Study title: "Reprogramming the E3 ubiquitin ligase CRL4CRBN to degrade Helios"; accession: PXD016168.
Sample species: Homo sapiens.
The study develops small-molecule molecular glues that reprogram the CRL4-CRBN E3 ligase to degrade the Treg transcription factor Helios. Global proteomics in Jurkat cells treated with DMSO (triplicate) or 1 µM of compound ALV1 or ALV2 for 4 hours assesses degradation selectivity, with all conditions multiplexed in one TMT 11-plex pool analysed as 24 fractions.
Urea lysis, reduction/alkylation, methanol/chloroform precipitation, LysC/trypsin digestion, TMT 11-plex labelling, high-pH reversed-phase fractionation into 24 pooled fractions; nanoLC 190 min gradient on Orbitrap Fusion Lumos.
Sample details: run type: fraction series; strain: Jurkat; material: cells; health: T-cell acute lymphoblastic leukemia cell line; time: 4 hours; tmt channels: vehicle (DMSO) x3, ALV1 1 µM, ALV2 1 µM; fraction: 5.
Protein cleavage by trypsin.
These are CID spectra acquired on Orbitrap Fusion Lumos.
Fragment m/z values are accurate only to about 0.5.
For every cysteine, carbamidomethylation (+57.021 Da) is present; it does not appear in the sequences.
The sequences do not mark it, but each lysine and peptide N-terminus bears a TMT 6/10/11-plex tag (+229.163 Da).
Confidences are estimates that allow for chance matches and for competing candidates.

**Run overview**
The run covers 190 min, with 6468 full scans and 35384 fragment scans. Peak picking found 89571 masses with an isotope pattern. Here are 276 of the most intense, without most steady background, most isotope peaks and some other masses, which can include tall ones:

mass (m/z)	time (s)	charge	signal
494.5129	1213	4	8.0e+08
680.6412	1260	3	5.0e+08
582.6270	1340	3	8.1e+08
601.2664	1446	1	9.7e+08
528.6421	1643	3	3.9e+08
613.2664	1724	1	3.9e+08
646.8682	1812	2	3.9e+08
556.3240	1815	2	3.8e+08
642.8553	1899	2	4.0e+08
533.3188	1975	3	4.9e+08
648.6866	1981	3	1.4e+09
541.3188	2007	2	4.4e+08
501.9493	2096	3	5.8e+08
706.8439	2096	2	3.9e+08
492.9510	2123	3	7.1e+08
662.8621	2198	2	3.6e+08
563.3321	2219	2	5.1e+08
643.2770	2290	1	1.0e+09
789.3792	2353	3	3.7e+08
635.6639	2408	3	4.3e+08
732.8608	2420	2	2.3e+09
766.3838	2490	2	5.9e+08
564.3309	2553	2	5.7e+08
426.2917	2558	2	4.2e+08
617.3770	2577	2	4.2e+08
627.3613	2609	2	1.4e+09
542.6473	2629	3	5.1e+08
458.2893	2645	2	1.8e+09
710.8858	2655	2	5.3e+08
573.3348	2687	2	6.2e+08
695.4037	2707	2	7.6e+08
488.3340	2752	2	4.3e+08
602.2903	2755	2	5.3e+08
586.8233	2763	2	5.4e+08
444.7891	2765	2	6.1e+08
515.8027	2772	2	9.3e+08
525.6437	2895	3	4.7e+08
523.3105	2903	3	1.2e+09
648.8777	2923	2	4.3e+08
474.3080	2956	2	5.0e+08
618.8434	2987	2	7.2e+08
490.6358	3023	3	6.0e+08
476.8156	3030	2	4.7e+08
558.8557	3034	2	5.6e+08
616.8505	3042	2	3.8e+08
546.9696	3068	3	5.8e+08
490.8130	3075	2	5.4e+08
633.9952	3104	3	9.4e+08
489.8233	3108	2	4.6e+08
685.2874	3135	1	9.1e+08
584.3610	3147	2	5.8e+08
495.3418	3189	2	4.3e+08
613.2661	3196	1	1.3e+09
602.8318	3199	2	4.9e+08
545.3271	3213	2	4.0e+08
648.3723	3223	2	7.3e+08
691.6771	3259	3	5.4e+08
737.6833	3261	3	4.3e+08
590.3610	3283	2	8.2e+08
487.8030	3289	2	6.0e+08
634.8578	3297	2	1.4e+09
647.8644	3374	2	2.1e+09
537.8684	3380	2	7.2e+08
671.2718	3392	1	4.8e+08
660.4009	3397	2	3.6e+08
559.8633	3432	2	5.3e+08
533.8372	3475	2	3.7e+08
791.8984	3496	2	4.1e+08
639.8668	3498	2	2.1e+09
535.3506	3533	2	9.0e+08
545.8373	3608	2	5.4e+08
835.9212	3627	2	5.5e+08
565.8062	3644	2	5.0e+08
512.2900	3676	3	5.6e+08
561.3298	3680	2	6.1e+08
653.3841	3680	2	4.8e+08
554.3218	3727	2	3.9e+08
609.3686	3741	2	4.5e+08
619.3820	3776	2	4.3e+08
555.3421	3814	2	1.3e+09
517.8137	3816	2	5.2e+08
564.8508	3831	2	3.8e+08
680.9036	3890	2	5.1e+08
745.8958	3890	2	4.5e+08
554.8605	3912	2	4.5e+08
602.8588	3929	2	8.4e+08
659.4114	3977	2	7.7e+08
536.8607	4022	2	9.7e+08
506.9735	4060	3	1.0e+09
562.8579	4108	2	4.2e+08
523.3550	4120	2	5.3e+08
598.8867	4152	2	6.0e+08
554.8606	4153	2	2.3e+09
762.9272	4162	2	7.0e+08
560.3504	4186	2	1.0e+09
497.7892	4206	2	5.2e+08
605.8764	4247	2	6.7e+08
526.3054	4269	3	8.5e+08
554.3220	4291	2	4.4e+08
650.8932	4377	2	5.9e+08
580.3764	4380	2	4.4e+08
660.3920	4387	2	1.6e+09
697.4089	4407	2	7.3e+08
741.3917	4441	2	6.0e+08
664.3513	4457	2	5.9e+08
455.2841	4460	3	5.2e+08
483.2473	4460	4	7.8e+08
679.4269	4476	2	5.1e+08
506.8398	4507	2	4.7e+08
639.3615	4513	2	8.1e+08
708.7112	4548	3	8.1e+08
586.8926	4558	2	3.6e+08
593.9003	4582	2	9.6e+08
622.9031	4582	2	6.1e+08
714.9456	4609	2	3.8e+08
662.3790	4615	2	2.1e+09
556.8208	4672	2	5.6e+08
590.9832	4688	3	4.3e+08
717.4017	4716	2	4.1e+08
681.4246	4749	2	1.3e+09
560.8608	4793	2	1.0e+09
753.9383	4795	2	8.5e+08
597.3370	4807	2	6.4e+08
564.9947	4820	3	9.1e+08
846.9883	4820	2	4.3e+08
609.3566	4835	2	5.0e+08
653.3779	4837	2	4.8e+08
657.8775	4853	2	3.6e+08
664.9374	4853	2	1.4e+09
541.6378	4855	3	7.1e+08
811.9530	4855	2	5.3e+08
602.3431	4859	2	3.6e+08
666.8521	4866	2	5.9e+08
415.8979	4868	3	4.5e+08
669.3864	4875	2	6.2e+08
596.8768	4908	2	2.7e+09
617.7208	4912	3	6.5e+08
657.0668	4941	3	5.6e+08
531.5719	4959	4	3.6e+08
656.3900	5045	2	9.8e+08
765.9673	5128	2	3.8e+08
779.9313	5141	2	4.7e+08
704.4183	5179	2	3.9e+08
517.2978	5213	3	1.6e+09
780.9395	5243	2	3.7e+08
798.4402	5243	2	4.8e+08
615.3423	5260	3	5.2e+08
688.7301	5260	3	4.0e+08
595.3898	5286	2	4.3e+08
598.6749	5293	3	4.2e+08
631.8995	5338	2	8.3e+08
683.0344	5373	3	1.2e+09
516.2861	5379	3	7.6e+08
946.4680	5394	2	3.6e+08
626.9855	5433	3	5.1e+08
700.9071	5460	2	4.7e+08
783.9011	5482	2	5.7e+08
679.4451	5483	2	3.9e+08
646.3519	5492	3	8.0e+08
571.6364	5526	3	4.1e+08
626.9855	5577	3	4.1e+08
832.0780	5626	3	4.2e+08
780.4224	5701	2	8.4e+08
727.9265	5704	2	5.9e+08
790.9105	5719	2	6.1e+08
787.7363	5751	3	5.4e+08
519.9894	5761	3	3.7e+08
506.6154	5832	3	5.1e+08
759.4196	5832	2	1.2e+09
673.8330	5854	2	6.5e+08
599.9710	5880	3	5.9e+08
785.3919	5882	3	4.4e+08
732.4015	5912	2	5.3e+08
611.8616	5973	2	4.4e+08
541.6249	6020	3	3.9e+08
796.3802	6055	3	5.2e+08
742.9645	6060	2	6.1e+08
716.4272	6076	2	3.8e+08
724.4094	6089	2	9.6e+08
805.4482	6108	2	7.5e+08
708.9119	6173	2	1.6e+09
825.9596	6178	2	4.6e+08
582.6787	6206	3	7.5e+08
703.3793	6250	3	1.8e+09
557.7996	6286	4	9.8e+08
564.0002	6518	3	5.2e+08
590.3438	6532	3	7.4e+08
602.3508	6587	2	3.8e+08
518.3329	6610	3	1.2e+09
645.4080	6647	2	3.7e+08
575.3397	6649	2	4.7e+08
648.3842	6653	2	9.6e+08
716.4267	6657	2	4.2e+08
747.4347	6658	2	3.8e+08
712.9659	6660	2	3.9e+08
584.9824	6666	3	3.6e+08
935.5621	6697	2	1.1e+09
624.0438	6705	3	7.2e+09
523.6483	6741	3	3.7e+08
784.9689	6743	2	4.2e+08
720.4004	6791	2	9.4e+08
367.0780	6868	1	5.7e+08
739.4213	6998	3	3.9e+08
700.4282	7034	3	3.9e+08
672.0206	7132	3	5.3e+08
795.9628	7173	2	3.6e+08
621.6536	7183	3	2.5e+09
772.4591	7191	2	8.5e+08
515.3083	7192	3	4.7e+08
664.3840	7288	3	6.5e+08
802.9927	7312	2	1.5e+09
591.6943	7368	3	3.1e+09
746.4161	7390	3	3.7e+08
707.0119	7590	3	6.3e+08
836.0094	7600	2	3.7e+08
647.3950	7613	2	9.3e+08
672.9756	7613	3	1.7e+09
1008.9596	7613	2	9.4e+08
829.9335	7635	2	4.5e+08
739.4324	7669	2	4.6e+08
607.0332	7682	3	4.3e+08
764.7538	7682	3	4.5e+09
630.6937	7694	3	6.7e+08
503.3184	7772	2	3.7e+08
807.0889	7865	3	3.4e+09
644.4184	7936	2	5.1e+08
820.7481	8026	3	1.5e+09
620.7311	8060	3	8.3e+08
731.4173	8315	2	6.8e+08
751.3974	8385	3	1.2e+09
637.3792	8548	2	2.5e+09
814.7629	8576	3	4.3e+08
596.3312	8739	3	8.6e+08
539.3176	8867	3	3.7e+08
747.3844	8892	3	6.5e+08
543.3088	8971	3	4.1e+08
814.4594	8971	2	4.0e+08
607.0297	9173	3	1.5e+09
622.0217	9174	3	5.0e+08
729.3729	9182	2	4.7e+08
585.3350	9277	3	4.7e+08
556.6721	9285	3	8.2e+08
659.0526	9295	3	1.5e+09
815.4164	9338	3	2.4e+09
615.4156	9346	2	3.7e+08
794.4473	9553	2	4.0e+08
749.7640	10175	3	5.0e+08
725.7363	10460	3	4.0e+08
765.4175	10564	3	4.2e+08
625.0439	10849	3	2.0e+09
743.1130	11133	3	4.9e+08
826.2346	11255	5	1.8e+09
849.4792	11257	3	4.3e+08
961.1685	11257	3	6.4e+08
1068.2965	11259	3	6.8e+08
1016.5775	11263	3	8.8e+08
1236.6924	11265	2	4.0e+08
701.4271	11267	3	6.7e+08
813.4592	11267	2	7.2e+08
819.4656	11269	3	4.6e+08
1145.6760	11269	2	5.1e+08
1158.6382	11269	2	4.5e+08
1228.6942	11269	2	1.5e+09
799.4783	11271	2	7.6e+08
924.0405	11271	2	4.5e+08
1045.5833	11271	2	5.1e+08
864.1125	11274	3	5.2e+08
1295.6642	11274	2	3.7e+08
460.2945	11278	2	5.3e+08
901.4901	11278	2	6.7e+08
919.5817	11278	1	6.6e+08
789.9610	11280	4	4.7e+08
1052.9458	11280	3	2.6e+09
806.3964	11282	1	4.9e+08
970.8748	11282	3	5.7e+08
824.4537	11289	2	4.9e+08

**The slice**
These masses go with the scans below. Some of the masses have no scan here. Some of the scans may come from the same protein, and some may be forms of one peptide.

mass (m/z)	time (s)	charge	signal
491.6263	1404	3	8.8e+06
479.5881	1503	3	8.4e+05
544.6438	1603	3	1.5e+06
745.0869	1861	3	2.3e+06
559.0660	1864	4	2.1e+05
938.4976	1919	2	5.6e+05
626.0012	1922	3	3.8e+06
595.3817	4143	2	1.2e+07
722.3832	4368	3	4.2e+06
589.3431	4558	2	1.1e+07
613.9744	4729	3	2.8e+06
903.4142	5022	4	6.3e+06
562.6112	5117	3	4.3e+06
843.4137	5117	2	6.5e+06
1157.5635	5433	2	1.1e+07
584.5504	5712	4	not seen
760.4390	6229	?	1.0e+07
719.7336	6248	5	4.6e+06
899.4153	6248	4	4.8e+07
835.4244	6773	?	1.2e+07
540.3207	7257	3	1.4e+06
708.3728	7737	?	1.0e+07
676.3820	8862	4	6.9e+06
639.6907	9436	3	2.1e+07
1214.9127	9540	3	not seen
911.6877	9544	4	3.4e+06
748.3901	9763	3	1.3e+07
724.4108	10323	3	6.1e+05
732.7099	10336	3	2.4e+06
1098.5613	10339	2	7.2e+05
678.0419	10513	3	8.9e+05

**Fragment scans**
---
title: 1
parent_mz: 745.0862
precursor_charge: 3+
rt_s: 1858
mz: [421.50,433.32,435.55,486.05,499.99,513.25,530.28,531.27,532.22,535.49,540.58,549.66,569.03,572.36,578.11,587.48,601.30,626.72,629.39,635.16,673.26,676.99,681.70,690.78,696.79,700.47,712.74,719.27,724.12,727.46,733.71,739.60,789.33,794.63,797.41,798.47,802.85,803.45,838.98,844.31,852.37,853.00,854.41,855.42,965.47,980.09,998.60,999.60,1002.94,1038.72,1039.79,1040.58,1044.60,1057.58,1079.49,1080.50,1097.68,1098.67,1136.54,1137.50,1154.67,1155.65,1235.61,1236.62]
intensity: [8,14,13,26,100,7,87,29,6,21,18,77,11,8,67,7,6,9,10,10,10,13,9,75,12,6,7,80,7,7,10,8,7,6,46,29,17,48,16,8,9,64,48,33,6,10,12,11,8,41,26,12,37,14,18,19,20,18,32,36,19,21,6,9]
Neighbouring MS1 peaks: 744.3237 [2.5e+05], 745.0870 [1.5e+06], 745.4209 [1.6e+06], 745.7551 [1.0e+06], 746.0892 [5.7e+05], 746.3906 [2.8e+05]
Ranking:
1) KGPQEVGPQGPAVPSGGGR, probability 0.99
Protein: Chromosome transmission fidelity protein 18 homolog (CHTF18, Q8WVB6)
What each peak is: 433.32 is y5, 530.28 is y6, 629.39 is y7, 700.47 is y8, 797.41 is y9, 854.41 is y10, 1079.49 is y12, 1136.54 is y13, 1235.61 is y14, 587.48 is b1, 435.55 is b4++, 998.60 is b5, 499.99 is b5++, 1097.68 is b6, 549.66 is b6++, 1154.67 is b7, 578.11 is b7++, 690.78 is b9++, 719.27 is b10++, 803.45 is b12++, 853.00 is b13++, 513.25 is y6-NH3, 965.47 is y11-NH3, 531.27 is y6 isotope, 798.47 is y9 isotope, 855.42 is y10 isotope

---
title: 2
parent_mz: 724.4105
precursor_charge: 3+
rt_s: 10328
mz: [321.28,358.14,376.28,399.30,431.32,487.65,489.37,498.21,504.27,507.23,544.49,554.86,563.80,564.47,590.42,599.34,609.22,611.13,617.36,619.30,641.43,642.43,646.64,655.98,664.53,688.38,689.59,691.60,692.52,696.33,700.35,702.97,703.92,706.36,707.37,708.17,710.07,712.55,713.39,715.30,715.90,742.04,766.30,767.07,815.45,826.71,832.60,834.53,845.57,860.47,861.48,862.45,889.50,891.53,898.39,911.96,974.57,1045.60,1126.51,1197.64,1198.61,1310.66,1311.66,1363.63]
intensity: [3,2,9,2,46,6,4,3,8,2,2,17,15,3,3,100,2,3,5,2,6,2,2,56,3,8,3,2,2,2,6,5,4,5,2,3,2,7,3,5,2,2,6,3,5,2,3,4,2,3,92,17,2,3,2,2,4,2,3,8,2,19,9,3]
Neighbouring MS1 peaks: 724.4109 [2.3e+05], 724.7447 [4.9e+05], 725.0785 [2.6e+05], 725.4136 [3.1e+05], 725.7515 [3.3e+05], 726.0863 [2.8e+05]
Ranking:
1) ENAGVDPTLAIPM[Oxidation]IQK, probability 0.99
Protein: G-patch domain and KOW motifs-containing protein (GPKOW, Q92917)
What each peak is: 376.28 is y1, 504.27 is y2, 617.36 is y3, 861.48 is y5, 431.32 is y5++, 974.57 is y6, 1045.60 is y7, 700.35 is b5, 815.45 is b6, 507.23 is b8++, 1126.51 is b9, 563.80 is b9++, 1197.64 is b10, 1310.66 is b11, 655.98 is b11++, 834.53 is b14++, 498.21 is b8-H2O++, 554.86 is b9-H2O++, 599.34 is b10++ or y3-H2O, 862.45 is y5 isotope, 1198.61 is b10 isotope, 1311.66 is b11 isotope

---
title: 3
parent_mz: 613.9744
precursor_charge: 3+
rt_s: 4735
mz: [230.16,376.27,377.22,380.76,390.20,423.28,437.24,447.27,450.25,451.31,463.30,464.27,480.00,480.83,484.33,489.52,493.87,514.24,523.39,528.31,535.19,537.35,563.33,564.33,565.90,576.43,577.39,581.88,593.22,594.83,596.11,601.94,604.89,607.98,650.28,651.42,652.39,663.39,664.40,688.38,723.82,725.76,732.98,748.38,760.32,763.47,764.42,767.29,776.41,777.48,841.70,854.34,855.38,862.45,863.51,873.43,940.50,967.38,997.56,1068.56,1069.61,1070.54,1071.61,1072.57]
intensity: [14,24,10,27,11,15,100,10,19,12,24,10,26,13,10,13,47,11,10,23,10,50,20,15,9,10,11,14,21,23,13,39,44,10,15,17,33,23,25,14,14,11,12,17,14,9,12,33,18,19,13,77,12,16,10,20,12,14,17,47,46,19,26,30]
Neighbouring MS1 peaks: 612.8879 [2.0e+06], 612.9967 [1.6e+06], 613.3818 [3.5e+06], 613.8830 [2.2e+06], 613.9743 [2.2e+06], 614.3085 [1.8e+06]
Ranking:
1) HYTELLSDDFTNR, probability 0.99
Protein: Chromosome transmission fidelity protein 18 homolog (CHTF18, Q8WVB6)
What each peak is: 390.20 is y3, 767.29 is y6, 854.34 is y7, 967.38 is y8, 484.33 is y8++, 760.32 is b4, 380.76 is b4++, 873.43 is b5, 437.24 is b5++, 493.87 is b6++, 594.83 is b8++, 725.76 is b10++, 776.41 is b11++, 528.31 is b7-H2O++, 537.35 is y4 or b7++, 652.39 is b9++ or y5, 607.98 is p-H2O+++, 855.38 is y7 isotope

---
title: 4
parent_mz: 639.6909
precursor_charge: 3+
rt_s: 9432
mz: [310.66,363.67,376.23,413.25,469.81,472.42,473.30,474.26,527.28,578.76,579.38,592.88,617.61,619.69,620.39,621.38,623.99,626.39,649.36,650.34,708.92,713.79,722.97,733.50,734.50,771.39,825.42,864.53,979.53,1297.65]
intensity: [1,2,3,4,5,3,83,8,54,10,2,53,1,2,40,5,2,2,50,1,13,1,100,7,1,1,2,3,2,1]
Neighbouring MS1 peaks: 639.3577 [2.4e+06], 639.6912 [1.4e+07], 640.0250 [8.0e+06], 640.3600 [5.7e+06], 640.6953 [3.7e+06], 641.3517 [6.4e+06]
Ranking:
1) ETHEVLDMLFPK, probability 0.99
Protein: RUS family member 1 (RUSF1, Q96GQ5)
What each peak is: 376.23 is y1, 473.30 is y2, 620.39 is y3, 733.50 is y4, 864.53 is y5, 979.53 is y6, 825.42 is b5, 413.25 is b5++, 469.81 is b6++, 527.28 is b7++, 592.88 is b8++, 1297.65 is b9, 649.36 is b9++, 722.97 is b10++, 579.38 is b3-H2O, 474.26 is y2 isotope, 621.38 is y3 isotope, 734.50 is y4 isotope

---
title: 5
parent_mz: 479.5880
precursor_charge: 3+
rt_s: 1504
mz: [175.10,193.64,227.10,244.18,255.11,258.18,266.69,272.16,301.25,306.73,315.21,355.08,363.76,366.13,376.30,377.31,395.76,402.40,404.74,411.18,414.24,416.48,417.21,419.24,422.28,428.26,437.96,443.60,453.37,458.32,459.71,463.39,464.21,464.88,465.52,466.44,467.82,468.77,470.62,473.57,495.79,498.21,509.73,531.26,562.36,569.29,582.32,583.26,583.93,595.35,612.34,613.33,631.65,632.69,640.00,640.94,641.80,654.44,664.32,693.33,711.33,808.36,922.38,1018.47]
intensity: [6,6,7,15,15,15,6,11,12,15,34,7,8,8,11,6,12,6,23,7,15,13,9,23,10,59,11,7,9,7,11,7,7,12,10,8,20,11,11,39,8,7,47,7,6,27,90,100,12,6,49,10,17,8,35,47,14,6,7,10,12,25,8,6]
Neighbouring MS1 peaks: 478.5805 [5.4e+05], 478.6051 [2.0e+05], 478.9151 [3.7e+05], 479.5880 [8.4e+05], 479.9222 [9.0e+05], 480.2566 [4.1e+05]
Ranking:
1) RENPEYFPR, probability 0.99
Protein: Mitochondrial dynamics protein MIEF1 (MIEF1, Q9NQG6)
What each peak is: 175.10 is y1, 272.16 is y2, 419.24 is y3, 582.32 is y4, 711.33 is y5, 808.36 is y6, 404.74 is y6++, 922.38 is y7, 193.64 is b1++, 258.18 is b2++, 315.21 is b3++, 363.76 is b4++, 428.26 is b5++, 1018.47 is b6, 509.73 is b6++, 583.26 is b7++, 631.65 is b8++, 255.11 is y2-NH3, 395.76 is y6-H2O++, 498.21 is b2-NH3, 612.34 is b3-NH3, 473.57 is p-H2O+++, 613.33 is b3-NH3 isotope

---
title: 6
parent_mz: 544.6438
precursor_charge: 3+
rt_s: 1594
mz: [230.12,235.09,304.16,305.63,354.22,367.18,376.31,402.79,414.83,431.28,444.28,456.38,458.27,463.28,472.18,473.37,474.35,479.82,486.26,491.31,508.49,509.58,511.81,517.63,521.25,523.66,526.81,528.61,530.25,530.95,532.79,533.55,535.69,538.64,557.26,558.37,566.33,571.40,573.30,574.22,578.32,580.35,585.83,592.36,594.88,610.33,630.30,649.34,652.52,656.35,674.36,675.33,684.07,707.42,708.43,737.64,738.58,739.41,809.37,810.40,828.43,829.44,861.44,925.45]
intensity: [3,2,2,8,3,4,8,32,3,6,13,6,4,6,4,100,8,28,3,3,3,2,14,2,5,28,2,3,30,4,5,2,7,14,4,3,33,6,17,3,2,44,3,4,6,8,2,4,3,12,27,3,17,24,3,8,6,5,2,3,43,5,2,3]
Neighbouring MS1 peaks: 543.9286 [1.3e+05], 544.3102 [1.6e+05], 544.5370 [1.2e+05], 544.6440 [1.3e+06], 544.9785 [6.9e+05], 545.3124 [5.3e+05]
Ranking:
1) VDETPGPPHPK, probability 0.99
Protein: Mediator of RNA polymerase II transcription subunit 26 (MED26, O95402)
What each peak is: 376.31 is y1, 473.37 is y2, 610.33 is y3, 305.63 is y3++, 707.42 is y4, 402.79 is y5++, 861.44 is y6, 431.28 is y6++, 479.82 is y7++, 530.25 is y8++, 594.88 is y9++, 652.52 is y10++, 444.28 is b2, 573.30 is b3, 674.36 is b4, 828.43 is b6, 925.45 is b7, 463.28 is b7++, 511.81 is b8++, 580.35 is b9++, 592.36 is y3-H2O, 656.35 is b4-H2O, 810.40 is b6-H2O, 538.64 is p-H2O+++, 474.35 is y2 isotope, 574.22 is b3 isotope, 675.33 is b4 isotope, 708.43 is y4 isotope, 829.44 is b6 isotope

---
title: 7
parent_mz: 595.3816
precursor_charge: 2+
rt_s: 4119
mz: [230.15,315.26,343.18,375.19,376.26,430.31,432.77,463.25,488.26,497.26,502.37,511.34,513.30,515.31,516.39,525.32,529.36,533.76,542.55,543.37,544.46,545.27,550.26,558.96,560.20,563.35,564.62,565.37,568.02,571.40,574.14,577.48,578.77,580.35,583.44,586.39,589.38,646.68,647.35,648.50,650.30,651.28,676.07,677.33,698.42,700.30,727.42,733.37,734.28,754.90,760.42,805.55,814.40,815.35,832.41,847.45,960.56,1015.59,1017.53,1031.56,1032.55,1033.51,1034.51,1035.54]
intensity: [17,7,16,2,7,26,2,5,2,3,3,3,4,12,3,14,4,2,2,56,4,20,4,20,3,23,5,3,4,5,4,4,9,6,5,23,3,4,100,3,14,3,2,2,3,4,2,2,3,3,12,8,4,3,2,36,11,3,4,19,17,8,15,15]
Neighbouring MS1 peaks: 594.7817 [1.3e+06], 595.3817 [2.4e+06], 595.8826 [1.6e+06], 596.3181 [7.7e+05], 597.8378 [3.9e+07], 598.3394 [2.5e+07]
Ranking:
1) LSLPSSK, probability 0.98
Protein: Holliday junction recognition protein (HJURP, Q8NCD3)
What each peak is: 376.26 is y1, 463.25 is y2, 550.26 is y3, 647.35 is y4, 760.42 is y5, 847.45 is y6, 343.18 is b1, 430.31 is b2, 543.37 is b3, 727.42 is b5, 814.40 is b6, 525.32 is b3-H2O, 315.26 is a1, 515.31 is a3, 586.39 is p-H2O++, 544.46 is b3 isotope, 648.50 is y4 isotope

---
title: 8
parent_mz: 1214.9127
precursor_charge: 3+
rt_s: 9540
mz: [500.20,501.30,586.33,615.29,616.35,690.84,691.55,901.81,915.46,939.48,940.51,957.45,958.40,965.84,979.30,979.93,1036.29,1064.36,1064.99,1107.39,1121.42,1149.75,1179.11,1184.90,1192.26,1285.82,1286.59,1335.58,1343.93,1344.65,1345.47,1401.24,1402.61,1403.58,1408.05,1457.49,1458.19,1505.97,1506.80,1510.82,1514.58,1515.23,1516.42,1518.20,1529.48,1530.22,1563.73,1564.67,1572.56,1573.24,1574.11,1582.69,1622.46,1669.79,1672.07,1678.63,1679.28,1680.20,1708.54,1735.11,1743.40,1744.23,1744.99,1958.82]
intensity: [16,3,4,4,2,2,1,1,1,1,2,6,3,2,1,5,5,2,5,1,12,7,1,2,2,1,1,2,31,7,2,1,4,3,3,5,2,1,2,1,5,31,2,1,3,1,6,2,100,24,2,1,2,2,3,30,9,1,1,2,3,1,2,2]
Ranking:
1) AVGEPMRPLAEECCQLGLGLCDQVDDPDLR, probability 0.99
Protein: Importin-4 (IPO4, Q8TEX9)
What each peak is: 500.20 is y4, 615.29 is y5, 957.45 is y8, 1402.61 is y12, 1529.48 is y26++, 1622.46 is y28++, 1672.07 is y29++, 586.33 is b4, 1669.79 is b13, 979.93 is b15++, 1036.29 is b16++, 1064.99 is b17++, 1121.42 is b18++, 1149.75 is b19++, 1343.93 is b22++, 1457.49 is b24++, 1514.58 is b25++, 1678.63 is b28++, 1735.11 is b29++, 1572.56 is b26++ or y14, 501.30 is y4 isotope, 616.35 is y5 isotope, 958.40 is y8 isotope, 1403.58 is y12 isotope

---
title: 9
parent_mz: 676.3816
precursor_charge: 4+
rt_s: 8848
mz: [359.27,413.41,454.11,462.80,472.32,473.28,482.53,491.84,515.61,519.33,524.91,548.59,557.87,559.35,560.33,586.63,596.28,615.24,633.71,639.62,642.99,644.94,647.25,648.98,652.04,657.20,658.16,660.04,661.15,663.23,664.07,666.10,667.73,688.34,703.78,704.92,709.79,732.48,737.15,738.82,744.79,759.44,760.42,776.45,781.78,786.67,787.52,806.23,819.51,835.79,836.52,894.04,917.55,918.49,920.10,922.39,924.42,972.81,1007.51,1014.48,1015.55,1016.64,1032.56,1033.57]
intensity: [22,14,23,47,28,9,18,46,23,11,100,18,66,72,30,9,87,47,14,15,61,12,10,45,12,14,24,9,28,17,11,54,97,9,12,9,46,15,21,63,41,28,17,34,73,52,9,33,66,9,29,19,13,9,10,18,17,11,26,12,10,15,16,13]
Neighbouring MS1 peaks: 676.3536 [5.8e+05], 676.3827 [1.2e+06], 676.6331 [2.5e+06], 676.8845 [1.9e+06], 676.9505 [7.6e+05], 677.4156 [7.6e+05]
Ranking:
1) ITEDHVIQHGLVVDGTSLSLALR, probability 0.99
Protein: Phospholipid-transporting ATPase IF (ATP11B, Q9Y2G3)
What each peak is: 359.27 is y3, 472.32 is y4, 559.35 is y5, 759.44 is y7, 917.55 is y9, 1032.56 is y10, 688.34 is b4, 413.41 is b5++, 924.42 is b6, 462.80 is b6++, 652.04 is b9++, 737.15 is b11++, 491.84 is b11+++, 786.67 is b12++, 524.91 is b12+++, 596.28 is b14+++, 922.39 is b15++, 972.81 is b16++, 648.98 is b16+++, 744.79 is b19+++, 473.28 is y4 isotope, 560.33 is y5 isotope, 760.42 is y7 isotope, 918.49 is y9 isotope, 1033.57 is y10 isotope

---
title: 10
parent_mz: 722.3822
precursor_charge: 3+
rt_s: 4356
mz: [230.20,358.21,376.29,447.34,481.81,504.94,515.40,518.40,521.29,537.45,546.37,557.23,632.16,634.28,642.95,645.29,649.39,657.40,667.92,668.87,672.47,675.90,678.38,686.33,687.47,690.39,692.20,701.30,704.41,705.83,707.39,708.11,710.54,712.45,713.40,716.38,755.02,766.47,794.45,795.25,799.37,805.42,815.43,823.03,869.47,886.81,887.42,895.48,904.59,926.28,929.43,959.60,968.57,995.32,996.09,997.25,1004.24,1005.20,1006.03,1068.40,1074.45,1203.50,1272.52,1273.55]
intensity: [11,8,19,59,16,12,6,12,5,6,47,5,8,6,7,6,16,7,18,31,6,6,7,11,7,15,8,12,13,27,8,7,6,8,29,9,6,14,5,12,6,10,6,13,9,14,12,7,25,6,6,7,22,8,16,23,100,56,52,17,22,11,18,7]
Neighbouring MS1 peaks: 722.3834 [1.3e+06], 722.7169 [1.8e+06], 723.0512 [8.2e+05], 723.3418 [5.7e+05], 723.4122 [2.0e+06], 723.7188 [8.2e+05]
Ranking:
1) QYICSFEDCKK, probability 0.99
Protein: Transcription factor IIIA (GTF3A, Q92664)
What each peak is: 376.29 is y1, 447.34 is y3++, 504.94 is y4++, 642.95 is y6++, 686.33 is y7++, 823.03 is y9++, 904.59 is y10++, 358.21 is b1, 521.29 is b2, 634.28 is b3, 794.45 is b4, 1272.52 is b8, 766.47 is y8++ or a4, 1273.55 is b8 isotope

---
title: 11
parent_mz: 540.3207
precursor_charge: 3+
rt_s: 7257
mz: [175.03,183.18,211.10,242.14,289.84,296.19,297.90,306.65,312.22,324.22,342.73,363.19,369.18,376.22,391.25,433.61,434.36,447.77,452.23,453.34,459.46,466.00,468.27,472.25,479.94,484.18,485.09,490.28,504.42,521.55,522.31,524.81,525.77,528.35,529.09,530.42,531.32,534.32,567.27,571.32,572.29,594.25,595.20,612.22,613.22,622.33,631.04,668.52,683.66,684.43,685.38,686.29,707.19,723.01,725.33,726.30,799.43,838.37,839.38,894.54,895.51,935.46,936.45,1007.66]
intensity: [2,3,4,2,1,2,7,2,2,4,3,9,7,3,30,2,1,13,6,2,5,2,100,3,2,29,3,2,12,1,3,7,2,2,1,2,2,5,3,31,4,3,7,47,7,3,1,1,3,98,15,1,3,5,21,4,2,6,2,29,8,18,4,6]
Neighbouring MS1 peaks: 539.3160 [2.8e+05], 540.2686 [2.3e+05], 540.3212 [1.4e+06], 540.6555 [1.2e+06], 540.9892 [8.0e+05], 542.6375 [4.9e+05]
Ranking:
1) ELVIPLIQN[Deamidated]GHR, probability 0.95
Protein: G-patch domain and KOW motifs-containing protein (GPKOW, Q92917)
What each peak is: 369.18 is y3, 484.18 is y4, 612.22 is y5, 306.65 is y5++, 725.33 is y6, 363.19 is y6++, 838.37 is y7, 935.46 is y8, 468.27 is y8++, 524.81 is y9++, 472.25 is b2, 571.32 is b3, 684.43 is b4, 391.25 is b5++, 894.54 is b6, 447.77 is b6++, 1007.66 is b7, 504.42 is b7++, 723.01 is b11++, 594.25 is y5-H2O, 595.20 is y5-NH3, 485.09 is y4 isotope, 572.29 is b3 isotope, 613.22 is y5 isotope, 685.38 is b4 isotope, 726.30 is y6 isotope, 839.38 is y7 isotope, 895.51 is b6 isotope, 936.45 is y8 isotope

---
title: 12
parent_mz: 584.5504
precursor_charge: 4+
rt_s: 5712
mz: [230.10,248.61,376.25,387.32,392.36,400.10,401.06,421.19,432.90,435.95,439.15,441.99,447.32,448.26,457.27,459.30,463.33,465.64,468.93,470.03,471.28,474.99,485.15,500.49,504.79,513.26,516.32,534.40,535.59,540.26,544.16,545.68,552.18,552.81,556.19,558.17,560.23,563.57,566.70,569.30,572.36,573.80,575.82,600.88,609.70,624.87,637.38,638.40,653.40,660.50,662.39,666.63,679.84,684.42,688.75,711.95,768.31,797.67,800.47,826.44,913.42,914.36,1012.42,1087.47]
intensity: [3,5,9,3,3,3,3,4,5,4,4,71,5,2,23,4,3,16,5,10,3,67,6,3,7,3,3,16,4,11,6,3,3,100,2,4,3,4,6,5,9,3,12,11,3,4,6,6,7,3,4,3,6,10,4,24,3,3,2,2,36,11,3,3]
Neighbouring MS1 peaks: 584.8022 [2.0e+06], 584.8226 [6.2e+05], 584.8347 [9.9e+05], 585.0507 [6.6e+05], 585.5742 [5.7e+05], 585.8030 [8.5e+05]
Ranking: unknown

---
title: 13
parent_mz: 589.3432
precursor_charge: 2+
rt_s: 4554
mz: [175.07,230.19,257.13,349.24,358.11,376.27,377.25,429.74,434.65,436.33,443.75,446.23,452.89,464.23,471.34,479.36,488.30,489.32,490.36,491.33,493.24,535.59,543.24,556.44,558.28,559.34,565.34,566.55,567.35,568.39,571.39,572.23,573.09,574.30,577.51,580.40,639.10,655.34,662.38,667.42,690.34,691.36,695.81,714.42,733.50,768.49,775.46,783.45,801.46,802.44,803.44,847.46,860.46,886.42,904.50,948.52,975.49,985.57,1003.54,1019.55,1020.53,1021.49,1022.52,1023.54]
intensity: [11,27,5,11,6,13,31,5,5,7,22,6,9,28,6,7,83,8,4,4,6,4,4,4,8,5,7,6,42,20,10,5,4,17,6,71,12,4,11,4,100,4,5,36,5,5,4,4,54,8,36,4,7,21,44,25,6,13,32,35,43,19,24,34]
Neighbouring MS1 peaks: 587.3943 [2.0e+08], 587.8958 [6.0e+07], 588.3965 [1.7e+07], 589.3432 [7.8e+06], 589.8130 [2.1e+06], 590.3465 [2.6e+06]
Ranking:
1) FSPELTVR, probability 0.99
Protein: Histone acetyltransferase KAT6A (KAT6A, Q92794)
What each peak is: 175.07 is y1, 488.30 is y4, 714.42 is y6, 801.46 is y7, 377.25 is b1, 464.23 is b2, 690.34 is b4, 803.44 is b5, 904.50 is b6, 1003.54 is b7, 257.13 is y2-NH3, 471.34 is y4-NH3, 783.45 is y7-H2O, 446.23 is b2-H2O, 543.24 is b3-H2O, 886.42 is b6-H2O, 985.57 is b7-H2O, 349.24 is a1, 436.33 is a2, 662.38 is a4, 775.46 is a5, 580.40 is p-H2O++, 489.32 is y4 isotope, 691.36 is b4 isotope, 802.44 is y7 isotope

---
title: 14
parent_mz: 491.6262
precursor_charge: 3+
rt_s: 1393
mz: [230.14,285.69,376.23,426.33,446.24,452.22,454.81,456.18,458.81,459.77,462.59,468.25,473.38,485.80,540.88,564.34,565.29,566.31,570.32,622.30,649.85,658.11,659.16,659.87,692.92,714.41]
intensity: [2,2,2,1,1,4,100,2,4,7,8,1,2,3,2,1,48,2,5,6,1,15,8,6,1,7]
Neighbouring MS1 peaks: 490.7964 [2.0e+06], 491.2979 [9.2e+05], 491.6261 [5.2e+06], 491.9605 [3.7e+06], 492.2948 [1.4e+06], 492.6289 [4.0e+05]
Ranking:
1) DLGHPGPPPK, probability 0.90
Protein: Mediator of RNA polymerase II transcription subunit 26 (MED26, O95402)
What each peak is: 473.38 is y2, 570.32 is y3, 285.69 is y3++, 565.29 is y9++, 452.22 is b7++, 485.80 is p-H2O+++

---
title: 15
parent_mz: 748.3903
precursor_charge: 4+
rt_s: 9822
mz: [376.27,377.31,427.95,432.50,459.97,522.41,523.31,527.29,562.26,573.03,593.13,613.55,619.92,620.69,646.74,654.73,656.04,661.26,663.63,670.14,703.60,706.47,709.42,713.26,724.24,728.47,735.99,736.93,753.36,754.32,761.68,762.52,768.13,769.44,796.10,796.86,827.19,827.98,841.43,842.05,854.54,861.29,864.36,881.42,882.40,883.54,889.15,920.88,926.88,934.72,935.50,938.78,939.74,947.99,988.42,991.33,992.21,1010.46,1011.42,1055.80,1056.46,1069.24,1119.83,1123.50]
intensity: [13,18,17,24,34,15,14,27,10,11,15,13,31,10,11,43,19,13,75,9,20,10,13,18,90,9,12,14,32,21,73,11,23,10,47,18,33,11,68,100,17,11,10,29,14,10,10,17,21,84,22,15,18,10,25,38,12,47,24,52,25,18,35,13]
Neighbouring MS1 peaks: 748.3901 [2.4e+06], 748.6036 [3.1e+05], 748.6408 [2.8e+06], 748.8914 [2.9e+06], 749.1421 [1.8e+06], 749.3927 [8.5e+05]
Ranking:
1) RLELLPSAESPVCWLEQPESHQR, probability 0.99
Protein: Mediator of RNA polymerase II transcription subunit 26 (MED26, O95402)
What each peak is: 527.29 is y4, 753.36 is y6, 377.31 is y6++, 881.42 is y7, 1010.46 is y8, 1123.50 is y9, 1069.24 is y18++, 854.54 is b5, 427.95 is b5++, 619.92 is b9++, 663.63 is b10++, 761.68 is b12++, 841.43 is b13++, 934.72 is b14++, 991.33 is b15++, 1055.80 is b16++, 1119.83 is b17++, 864.36 is y7-NH3, 882.40 is y7 isotope, 1011.42 is y8 isotope

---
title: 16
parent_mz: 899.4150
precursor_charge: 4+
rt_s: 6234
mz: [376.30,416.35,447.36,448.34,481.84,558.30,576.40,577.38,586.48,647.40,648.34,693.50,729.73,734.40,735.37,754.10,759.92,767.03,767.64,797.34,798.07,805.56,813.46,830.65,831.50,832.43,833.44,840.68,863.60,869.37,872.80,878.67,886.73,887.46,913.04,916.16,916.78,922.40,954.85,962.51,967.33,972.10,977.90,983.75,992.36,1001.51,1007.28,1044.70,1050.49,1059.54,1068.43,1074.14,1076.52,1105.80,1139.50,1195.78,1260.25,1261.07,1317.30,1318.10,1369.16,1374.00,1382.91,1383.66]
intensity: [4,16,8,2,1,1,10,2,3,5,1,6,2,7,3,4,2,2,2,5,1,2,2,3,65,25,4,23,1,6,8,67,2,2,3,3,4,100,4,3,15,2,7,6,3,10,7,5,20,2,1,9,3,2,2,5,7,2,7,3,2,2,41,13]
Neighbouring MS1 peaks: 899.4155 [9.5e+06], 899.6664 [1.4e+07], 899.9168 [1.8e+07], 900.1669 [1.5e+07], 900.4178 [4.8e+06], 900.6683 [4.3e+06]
Ranking:
1) SLECVSHEVDSHYCPSCLENMPSAEAK, probability 0.99
Protein: Dynactin subunit 4 (DCTN4, Q9UJW0)
What each peak is: 376.30 is y1, 447.36 is y2, 576.40 is y3, 647.40 is y4, 734.40 is y5, 831.50 is y6, 416.35 is y6++, 962.51 is y7, 1076.52 is y8, 586.48 is b8++, 693.50 is b10++, 967.33 is b14++, 1195.78 is b18++, 1260.25 is b19++, 840.68 is b19+++, 1317.30 is b20++, 878.67 is b20+++, 1382.91 is b21++, 922.40 is b21+++, 1074.14 is b26+++, 813.46 is y6-H2O, 1001.51 is b24-H2O+++ or b24-NH3+++, 448.34 is y2 isotope, 577.38 is y3 isotope, 648.34 is y4 isotope, 735.37 is y5 isotope, 832.43 is y6 isotope

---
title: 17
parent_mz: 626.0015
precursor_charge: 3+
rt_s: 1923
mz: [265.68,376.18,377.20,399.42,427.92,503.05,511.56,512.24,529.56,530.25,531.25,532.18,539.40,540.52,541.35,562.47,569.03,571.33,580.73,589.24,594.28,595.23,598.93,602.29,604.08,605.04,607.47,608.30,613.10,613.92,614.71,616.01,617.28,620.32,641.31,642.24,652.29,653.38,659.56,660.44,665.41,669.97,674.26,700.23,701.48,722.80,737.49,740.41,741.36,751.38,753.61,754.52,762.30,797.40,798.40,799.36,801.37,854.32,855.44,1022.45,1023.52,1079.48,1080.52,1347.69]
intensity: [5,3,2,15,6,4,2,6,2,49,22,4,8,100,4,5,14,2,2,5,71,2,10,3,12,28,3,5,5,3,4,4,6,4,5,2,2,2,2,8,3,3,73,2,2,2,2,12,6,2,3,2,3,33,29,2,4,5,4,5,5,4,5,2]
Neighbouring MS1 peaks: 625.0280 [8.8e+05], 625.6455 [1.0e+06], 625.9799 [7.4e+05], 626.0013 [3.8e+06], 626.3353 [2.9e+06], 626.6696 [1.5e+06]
Relative to scan 1, this peptide measures about 357.25 Da lighter. Recurring here: that scan's y6 and y10. Moved by the same mass, divided by the ion's charge: that scan's b5 to 641.31 (b4 here), b6 to 740.41 (b5 here), b13++ to 674.26 (b12++ here).
Ranking:
1) GPQEVGPQGPAVPSGGGR, probability 0.90
Protein: Chromosome transmission fidelity protein 18 homolog (CHTF18, Q8WVB6)
What each peak is: 530.25 is y6, 265.68 is y6++, 399.42 is y9++, 854.32 is y10, 427.92 is y10++, 569.03 is y13++, 641.31 is b4, 740.41 is b5, 1022.45 is b8, 674.26 is b12++, 540.52 is y12++ or b9++, 797.40 is y9 or b6, 531.25 is y6 isotope, 642.24 is b4 isotope, 741.36 is b5 isotope

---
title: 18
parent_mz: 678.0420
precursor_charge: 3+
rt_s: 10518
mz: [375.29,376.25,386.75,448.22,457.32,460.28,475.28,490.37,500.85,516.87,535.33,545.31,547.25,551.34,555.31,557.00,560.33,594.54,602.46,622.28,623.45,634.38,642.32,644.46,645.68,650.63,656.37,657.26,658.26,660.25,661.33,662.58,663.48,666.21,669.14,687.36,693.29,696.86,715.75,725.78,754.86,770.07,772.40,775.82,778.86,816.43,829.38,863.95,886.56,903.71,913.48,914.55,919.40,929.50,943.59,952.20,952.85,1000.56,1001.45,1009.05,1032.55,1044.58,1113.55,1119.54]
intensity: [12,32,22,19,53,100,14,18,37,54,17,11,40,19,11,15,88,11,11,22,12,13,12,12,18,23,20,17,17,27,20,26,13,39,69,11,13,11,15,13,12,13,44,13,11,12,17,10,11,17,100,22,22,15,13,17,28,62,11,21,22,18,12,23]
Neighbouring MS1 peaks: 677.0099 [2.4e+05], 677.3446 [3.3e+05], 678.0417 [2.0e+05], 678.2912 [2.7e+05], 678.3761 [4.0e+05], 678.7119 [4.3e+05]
Ranking:
1) LGM[Oxidation]PQFLSPEAQSLLR, probability 0.98
Protein: Ribosomal protein S6 kinase alpha-3 (RPS6KA3, P51812)
What each peak is: 687.36 is y6, 816.43 is y7, 913.48 is y8, 457.32 is y8++, 1000.56 is y9, 500.85 is y9++, 1113.55 is y10, 547.25 is b3, 772.40 is b5, 919.40 is b6, 460.28 is b6++, 1032.55 is b7, 516.87 is b7++, 1119.54 is b8, 560.33 is b8++, 929.50 is b15++, 914.55 is y8 isotope, 1001.45 is y9 isotope

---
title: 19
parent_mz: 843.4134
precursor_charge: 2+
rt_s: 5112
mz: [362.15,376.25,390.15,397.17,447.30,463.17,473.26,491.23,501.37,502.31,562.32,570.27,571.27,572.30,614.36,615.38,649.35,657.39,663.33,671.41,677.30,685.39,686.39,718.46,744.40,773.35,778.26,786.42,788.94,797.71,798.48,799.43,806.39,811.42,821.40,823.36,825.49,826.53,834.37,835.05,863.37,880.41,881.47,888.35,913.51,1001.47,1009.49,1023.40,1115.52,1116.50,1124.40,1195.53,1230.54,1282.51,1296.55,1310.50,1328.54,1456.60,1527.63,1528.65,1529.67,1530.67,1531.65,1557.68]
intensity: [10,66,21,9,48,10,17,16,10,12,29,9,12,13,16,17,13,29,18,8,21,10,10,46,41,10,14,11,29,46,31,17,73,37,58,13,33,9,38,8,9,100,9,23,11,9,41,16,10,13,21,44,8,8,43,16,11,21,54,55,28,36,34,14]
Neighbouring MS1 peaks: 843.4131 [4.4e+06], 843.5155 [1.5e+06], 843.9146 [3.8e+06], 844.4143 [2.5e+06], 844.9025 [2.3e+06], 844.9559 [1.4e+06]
Ranking:
1) CTWEGCTWK, probability 0.99
Protein: Krueppel-like factor 3 (KLF3, P57682) (or a close relative)
What each peak is: 376.25 is y1, 562.32 is y2, 663.33 is y3, 823.36 is y4, 880.41 is y5, 1009.49 is y6, 1195.53 is y7, 1296.55 is y8, 390.15 is b1, 491.23 is b2, 677.30 is b3, 806.39 is b4, 863.37 is b5, 1023.40 is b6, 1124.40 is b7, 1310.50 is b8, 473.26 is b2-H2O, 362.15 is a1, 463.17 is a2, 649.35 is a3, 1282.51 is a8, 834.37 is p-H2O++, 881.47 is y5 isotope

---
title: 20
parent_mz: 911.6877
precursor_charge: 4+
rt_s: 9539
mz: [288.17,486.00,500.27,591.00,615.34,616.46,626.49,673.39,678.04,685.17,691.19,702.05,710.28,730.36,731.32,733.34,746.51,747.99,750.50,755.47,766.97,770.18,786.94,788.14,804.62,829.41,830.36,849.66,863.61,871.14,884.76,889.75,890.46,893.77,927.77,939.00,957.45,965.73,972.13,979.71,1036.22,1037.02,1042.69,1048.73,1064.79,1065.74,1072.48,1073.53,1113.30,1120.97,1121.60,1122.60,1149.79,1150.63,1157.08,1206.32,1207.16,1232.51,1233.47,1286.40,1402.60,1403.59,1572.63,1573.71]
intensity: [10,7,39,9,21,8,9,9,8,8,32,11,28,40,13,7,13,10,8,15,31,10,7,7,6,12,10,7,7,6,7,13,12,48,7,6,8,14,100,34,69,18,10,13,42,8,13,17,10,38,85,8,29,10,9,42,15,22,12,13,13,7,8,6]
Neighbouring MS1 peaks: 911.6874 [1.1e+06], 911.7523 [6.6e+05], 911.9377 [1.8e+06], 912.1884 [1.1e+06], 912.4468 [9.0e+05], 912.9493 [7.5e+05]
Ranking:
1) AVGEPMRPLAEECCQLGLGLCDQVDDPDLR isolated at M+1, probability 0.99
Protein: Importin-4 (IPO4, Q8TEX9)
What each peak is: 288.17 is y2, 500.27 is y4, 615.34 is y5, 730.36 is y6, 829.41 is y7, 957.45 is y8, 1072.48 is y9, 1232.51 is y10, 673.39 is y11++, 1402.60 is y12, 702.05 is y12++, 786.94 is y14++, 486.00 is b7++, 591.00 is b9++, 626.49 is b10++, 691.19 is b11++, 755.47 is b12++, 979.71 is b15++, 1036.22 is b16++, 1064.79 is b17++, 1120.97 is b18++, 1149.79 is b19++, 1206.32 is b20++, 1286.40 is b21++, 1572.63 is y14 or b26++, 616.46 is y5 isotope, 731.32 is y6 isotope, 1233.47 is y10 isotope, 1403.59 is y12 isotope

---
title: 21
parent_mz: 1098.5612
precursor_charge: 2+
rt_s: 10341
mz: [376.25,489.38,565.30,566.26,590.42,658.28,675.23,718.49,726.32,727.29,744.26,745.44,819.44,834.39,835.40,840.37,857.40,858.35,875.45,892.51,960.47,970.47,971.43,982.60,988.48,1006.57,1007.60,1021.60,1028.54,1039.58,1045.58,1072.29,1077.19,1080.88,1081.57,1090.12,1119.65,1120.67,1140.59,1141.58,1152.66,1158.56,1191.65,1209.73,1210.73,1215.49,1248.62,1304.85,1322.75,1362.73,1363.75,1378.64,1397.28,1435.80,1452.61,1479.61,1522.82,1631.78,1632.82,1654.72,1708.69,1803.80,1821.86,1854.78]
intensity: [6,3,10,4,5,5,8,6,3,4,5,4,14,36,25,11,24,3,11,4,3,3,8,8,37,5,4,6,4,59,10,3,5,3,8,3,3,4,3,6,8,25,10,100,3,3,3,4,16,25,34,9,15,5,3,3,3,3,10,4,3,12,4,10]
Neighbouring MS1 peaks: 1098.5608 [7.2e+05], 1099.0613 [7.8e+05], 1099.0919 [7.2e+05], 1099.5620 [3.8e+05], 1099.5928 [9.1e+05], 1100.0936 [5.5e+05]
Ranking:
1) ISLTTFNIQDGPDFQDR, probability 0.90
Protein: Thioredoxin, mitochondrial (TXN2, Q99757)
What each peak is: 565.30 is y4, 834.39 is y7, 726.32 is y12++, 892.51 is b6, 1006.57 is b7, 1119.65 is b8, 1362.73 is b10, 1631.78 is b13, 727.29 is b5-H2O, 988.48 is b7-H2O, 566.26 is y4 isotope, 835.40 is y7 isotope, 1007.60 is b7 isotope

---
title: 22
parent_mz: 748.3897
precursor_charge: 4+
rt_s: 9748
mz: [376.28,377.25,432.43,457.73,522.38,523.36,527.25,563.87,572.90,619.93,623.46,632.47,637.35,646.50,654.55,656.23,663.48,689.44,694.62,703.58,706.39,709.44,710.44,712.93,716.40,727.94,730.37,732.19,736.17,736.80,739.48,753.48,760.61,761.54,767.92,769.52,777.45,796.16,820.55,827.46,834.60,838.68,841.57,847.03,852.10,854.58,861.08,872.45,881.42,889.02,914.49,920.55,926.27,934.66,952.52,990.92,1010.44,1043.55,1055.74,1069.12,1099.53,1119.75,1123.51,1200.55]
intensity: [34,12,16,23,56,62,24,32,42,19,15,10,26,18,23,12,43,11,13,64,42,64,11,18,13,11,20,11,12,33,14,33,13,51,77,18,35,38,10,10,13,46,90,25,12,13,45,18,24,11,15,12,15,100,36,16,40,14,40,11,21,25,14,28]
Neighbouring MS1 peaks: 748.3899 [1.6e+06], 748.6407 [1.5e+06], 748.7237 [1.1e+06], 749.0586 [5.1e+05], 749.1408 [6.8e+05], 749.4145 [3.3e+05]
The same precursor as scan 15. The peaks in common include scan 15's b16++, b17++, y4, y6, y7, y8, y9 and y18++.
Ranking:
1) RLELLPSAESPVCWLEQPESHQR, probability 0.99
Protein: Mediator of RNA polymerase II transcription subunit 26 (MED26, O95402)
What each peak is: 527.25 is y4, 656.23 is y5, 753.48 is y6, 881.42 is y7, 1010.44 is y8, 1123.51 is y9, 1069.12 is y18++, 854.58 is b5, 619.93 is b9++, 663.48 is b10++, 761.54 is b12++, 841.57 is b13++, 934.66 is b14++, 990.92 is b15++, 1055.74 is b16++, 1119.75 is b17++

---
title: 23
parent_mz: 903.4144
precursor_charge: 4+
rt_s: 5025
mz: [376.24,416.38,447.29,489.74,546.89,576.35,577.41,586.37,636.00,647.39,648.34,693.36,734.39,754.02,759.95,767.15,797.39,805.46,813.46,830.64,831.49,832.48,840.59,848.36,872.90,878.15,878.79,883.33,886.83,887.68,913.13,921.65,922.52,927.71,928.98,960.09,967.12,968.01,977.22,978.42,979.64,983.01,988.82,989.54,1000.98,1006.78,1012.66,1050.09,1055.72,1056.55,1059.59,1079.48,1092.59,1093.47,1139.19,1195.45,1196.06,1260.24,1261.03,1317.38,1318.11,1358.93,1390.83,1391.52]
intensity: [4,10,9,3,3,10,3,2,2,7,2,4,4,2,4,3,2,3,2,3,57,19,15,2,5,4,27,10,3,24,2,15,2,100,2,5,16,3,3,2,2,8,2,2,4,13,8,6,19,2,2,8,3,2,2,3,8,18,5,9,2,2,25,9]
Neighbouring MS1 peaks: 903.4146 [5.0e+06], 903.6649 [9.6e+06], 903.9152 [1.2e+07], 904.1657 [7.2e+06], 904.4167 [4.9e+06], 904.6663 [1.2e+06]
Against scan 16, the neutral mass is about 16.00 Da heavier. Shared peaks include that scan's b20++, y1, y2, y3, y4, y5, y6 and y6++. Moved by the same mass, divided by the ion's charge: scan 16's b21++ to 1390.83, b21+++ to 927.71, b26+++ to 1079.48, y8 to 1092.59.
Ranking:
1) SLECVSHEVDSHYCPSCLENM[Oxidation]PSAEAK, probability 0.99
Protein: Dynactin subunit 4 (DCTN4, Q9UJW0)
What each peak is: 376.24 is y1, 447.29 is y2, 576.35 is y3, 647.39 is y4, 734.39 is y5, 831.49 is y6, 416.38 is y6++, 489.74 is y7++, 1092.59 is y8, 546.89 is y8++, 586.37 is b8++, 693.36 is b10++, 805.46 is b12++, 886.83 is b13++, 967.12 is b14++, 1139.19 is b17++, 1195.45 is b18++, 1260.24 is b19++, 1317.38 is b20++, 1390.83 is b21++, 927.71 is b21+++, 1079.48 is b26+++, 813.46 is y6-H2O, 878.79 is b20+++ or b13-NH3++, 1055.72 is b25+++ or y25-NH3+++, 577.41 is y3 isotope, 648.34 is y4 isotope, 832.48 is y6 isotope, 1093.47 is y8 isotope

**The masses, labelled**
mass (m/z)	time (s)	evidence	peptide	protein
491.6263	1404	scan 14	DLGHPGPPPK	MED26
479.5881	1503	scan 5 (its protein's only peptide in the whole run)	RENPEYFPR	MIEF1 (rests on one peptide)
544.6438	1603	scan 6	VDETPGPPHPK	MED26
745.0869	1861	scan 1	KGPQEVGPQGPAVPSGGGR	CHTF18
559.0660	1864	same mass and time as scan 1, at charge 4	KGPQEVGPQGPAVPSGGGR	CHTF18
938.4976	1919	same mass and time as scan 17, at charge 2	GPQEVGPQGPAVPSGGGR	CHTF18
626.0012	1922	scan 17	GPQEVGPQGPAVPSGGGR	CHTF18
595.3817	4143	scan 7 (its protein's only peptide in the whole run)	LSLPSSK	HJURP (rests on one peptide)
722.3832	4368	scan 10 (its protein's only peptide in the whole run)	QYICSFEDCKK	GTF3A (rests on one peptide)
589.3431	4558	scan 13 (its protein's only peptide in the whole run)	FSPELTVR	KAT6A (rests on one peptide)
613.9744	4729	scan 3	HYTELLSDDFTNR	CHTF18
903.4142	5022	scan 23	SLECVSHEVDSHYCPSCLENM[Oxidation]PSAEAK	DCTN4
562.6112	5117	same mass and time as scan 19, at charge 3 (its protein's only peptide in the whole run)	CTWEGCTWK	KLF3 (or a close relative) (rests on one peptide)
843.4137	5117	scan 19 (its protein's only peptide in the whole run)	CTWEGCTWK	KLF3 (or a close relative) (rests on one peptide)
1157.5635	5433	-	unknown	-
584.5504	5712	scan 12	unknown	-
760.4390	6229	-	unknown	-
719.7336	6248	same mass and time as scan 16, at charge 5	SLECVSHEVDSHYCPSCLENMPSAEAK	DCTN4
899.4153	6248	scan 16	SLECVSHEVDSHYCPSCLENMPSAEAK	DCTN4
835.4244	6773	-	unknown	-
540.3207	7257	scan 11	ELVIPLIQN[Deamidated]GHR	GPKOW
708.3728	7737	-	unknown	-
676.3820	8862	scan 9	ITEDHVIQHGLVVDGTSLSLALR	ATP11B
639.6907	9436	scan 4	ETHEVLDMLFPK	RUSF1
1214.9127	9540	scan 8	AVGEPMRPLAEECCQLGLGLCDQVDDPDLR	IPO4
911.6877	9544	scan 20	AVGEPMRPLAEECCQLGLGLCDQVDDPDLR isolated at M+1	IPO4
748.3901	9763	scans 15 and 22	RLELLPSAESPVCWLEQPESHQR	MED26
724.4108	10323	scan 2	ENAGVDPTLAIPM[Oxidation]IQK	GPKOW
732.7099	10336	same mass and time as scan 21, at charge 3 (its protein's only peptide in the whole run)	ISLTTFNIQDGPDFQDR	TXN2 (rests on one peptide)
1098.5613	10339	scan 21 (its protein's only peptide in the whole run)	ISLTTFNIQDGPDFQDR	TXN2 (rests on one peptide)
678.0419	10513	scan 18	LGM[Oxidation]PQFLSPEAQSLLR	RPS6KA3

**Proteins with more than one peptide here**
- Scans 1, 3 and 17: 3 peptides of Chromosome transmission fidelity protein 18 homolog (CHTF18, Q8WVB6). These scans cover residues 290-302 and 455-473 of its 975 residues.
- Scans 2 and 11: 2 peptides of G-patch domain and KOW motifs-containing protein (GPKOW, Q92917). These scans cover residues 68-79 and 120-135 of its 476 residues.
- Scans 6, 14, 15 and 22: 3 peptides of Mediator of RNA polymerase II transcription subunit 26 (MED26, O95402). These scans cover residues 155-164, 256-266 and 328-350 of its 600 residues.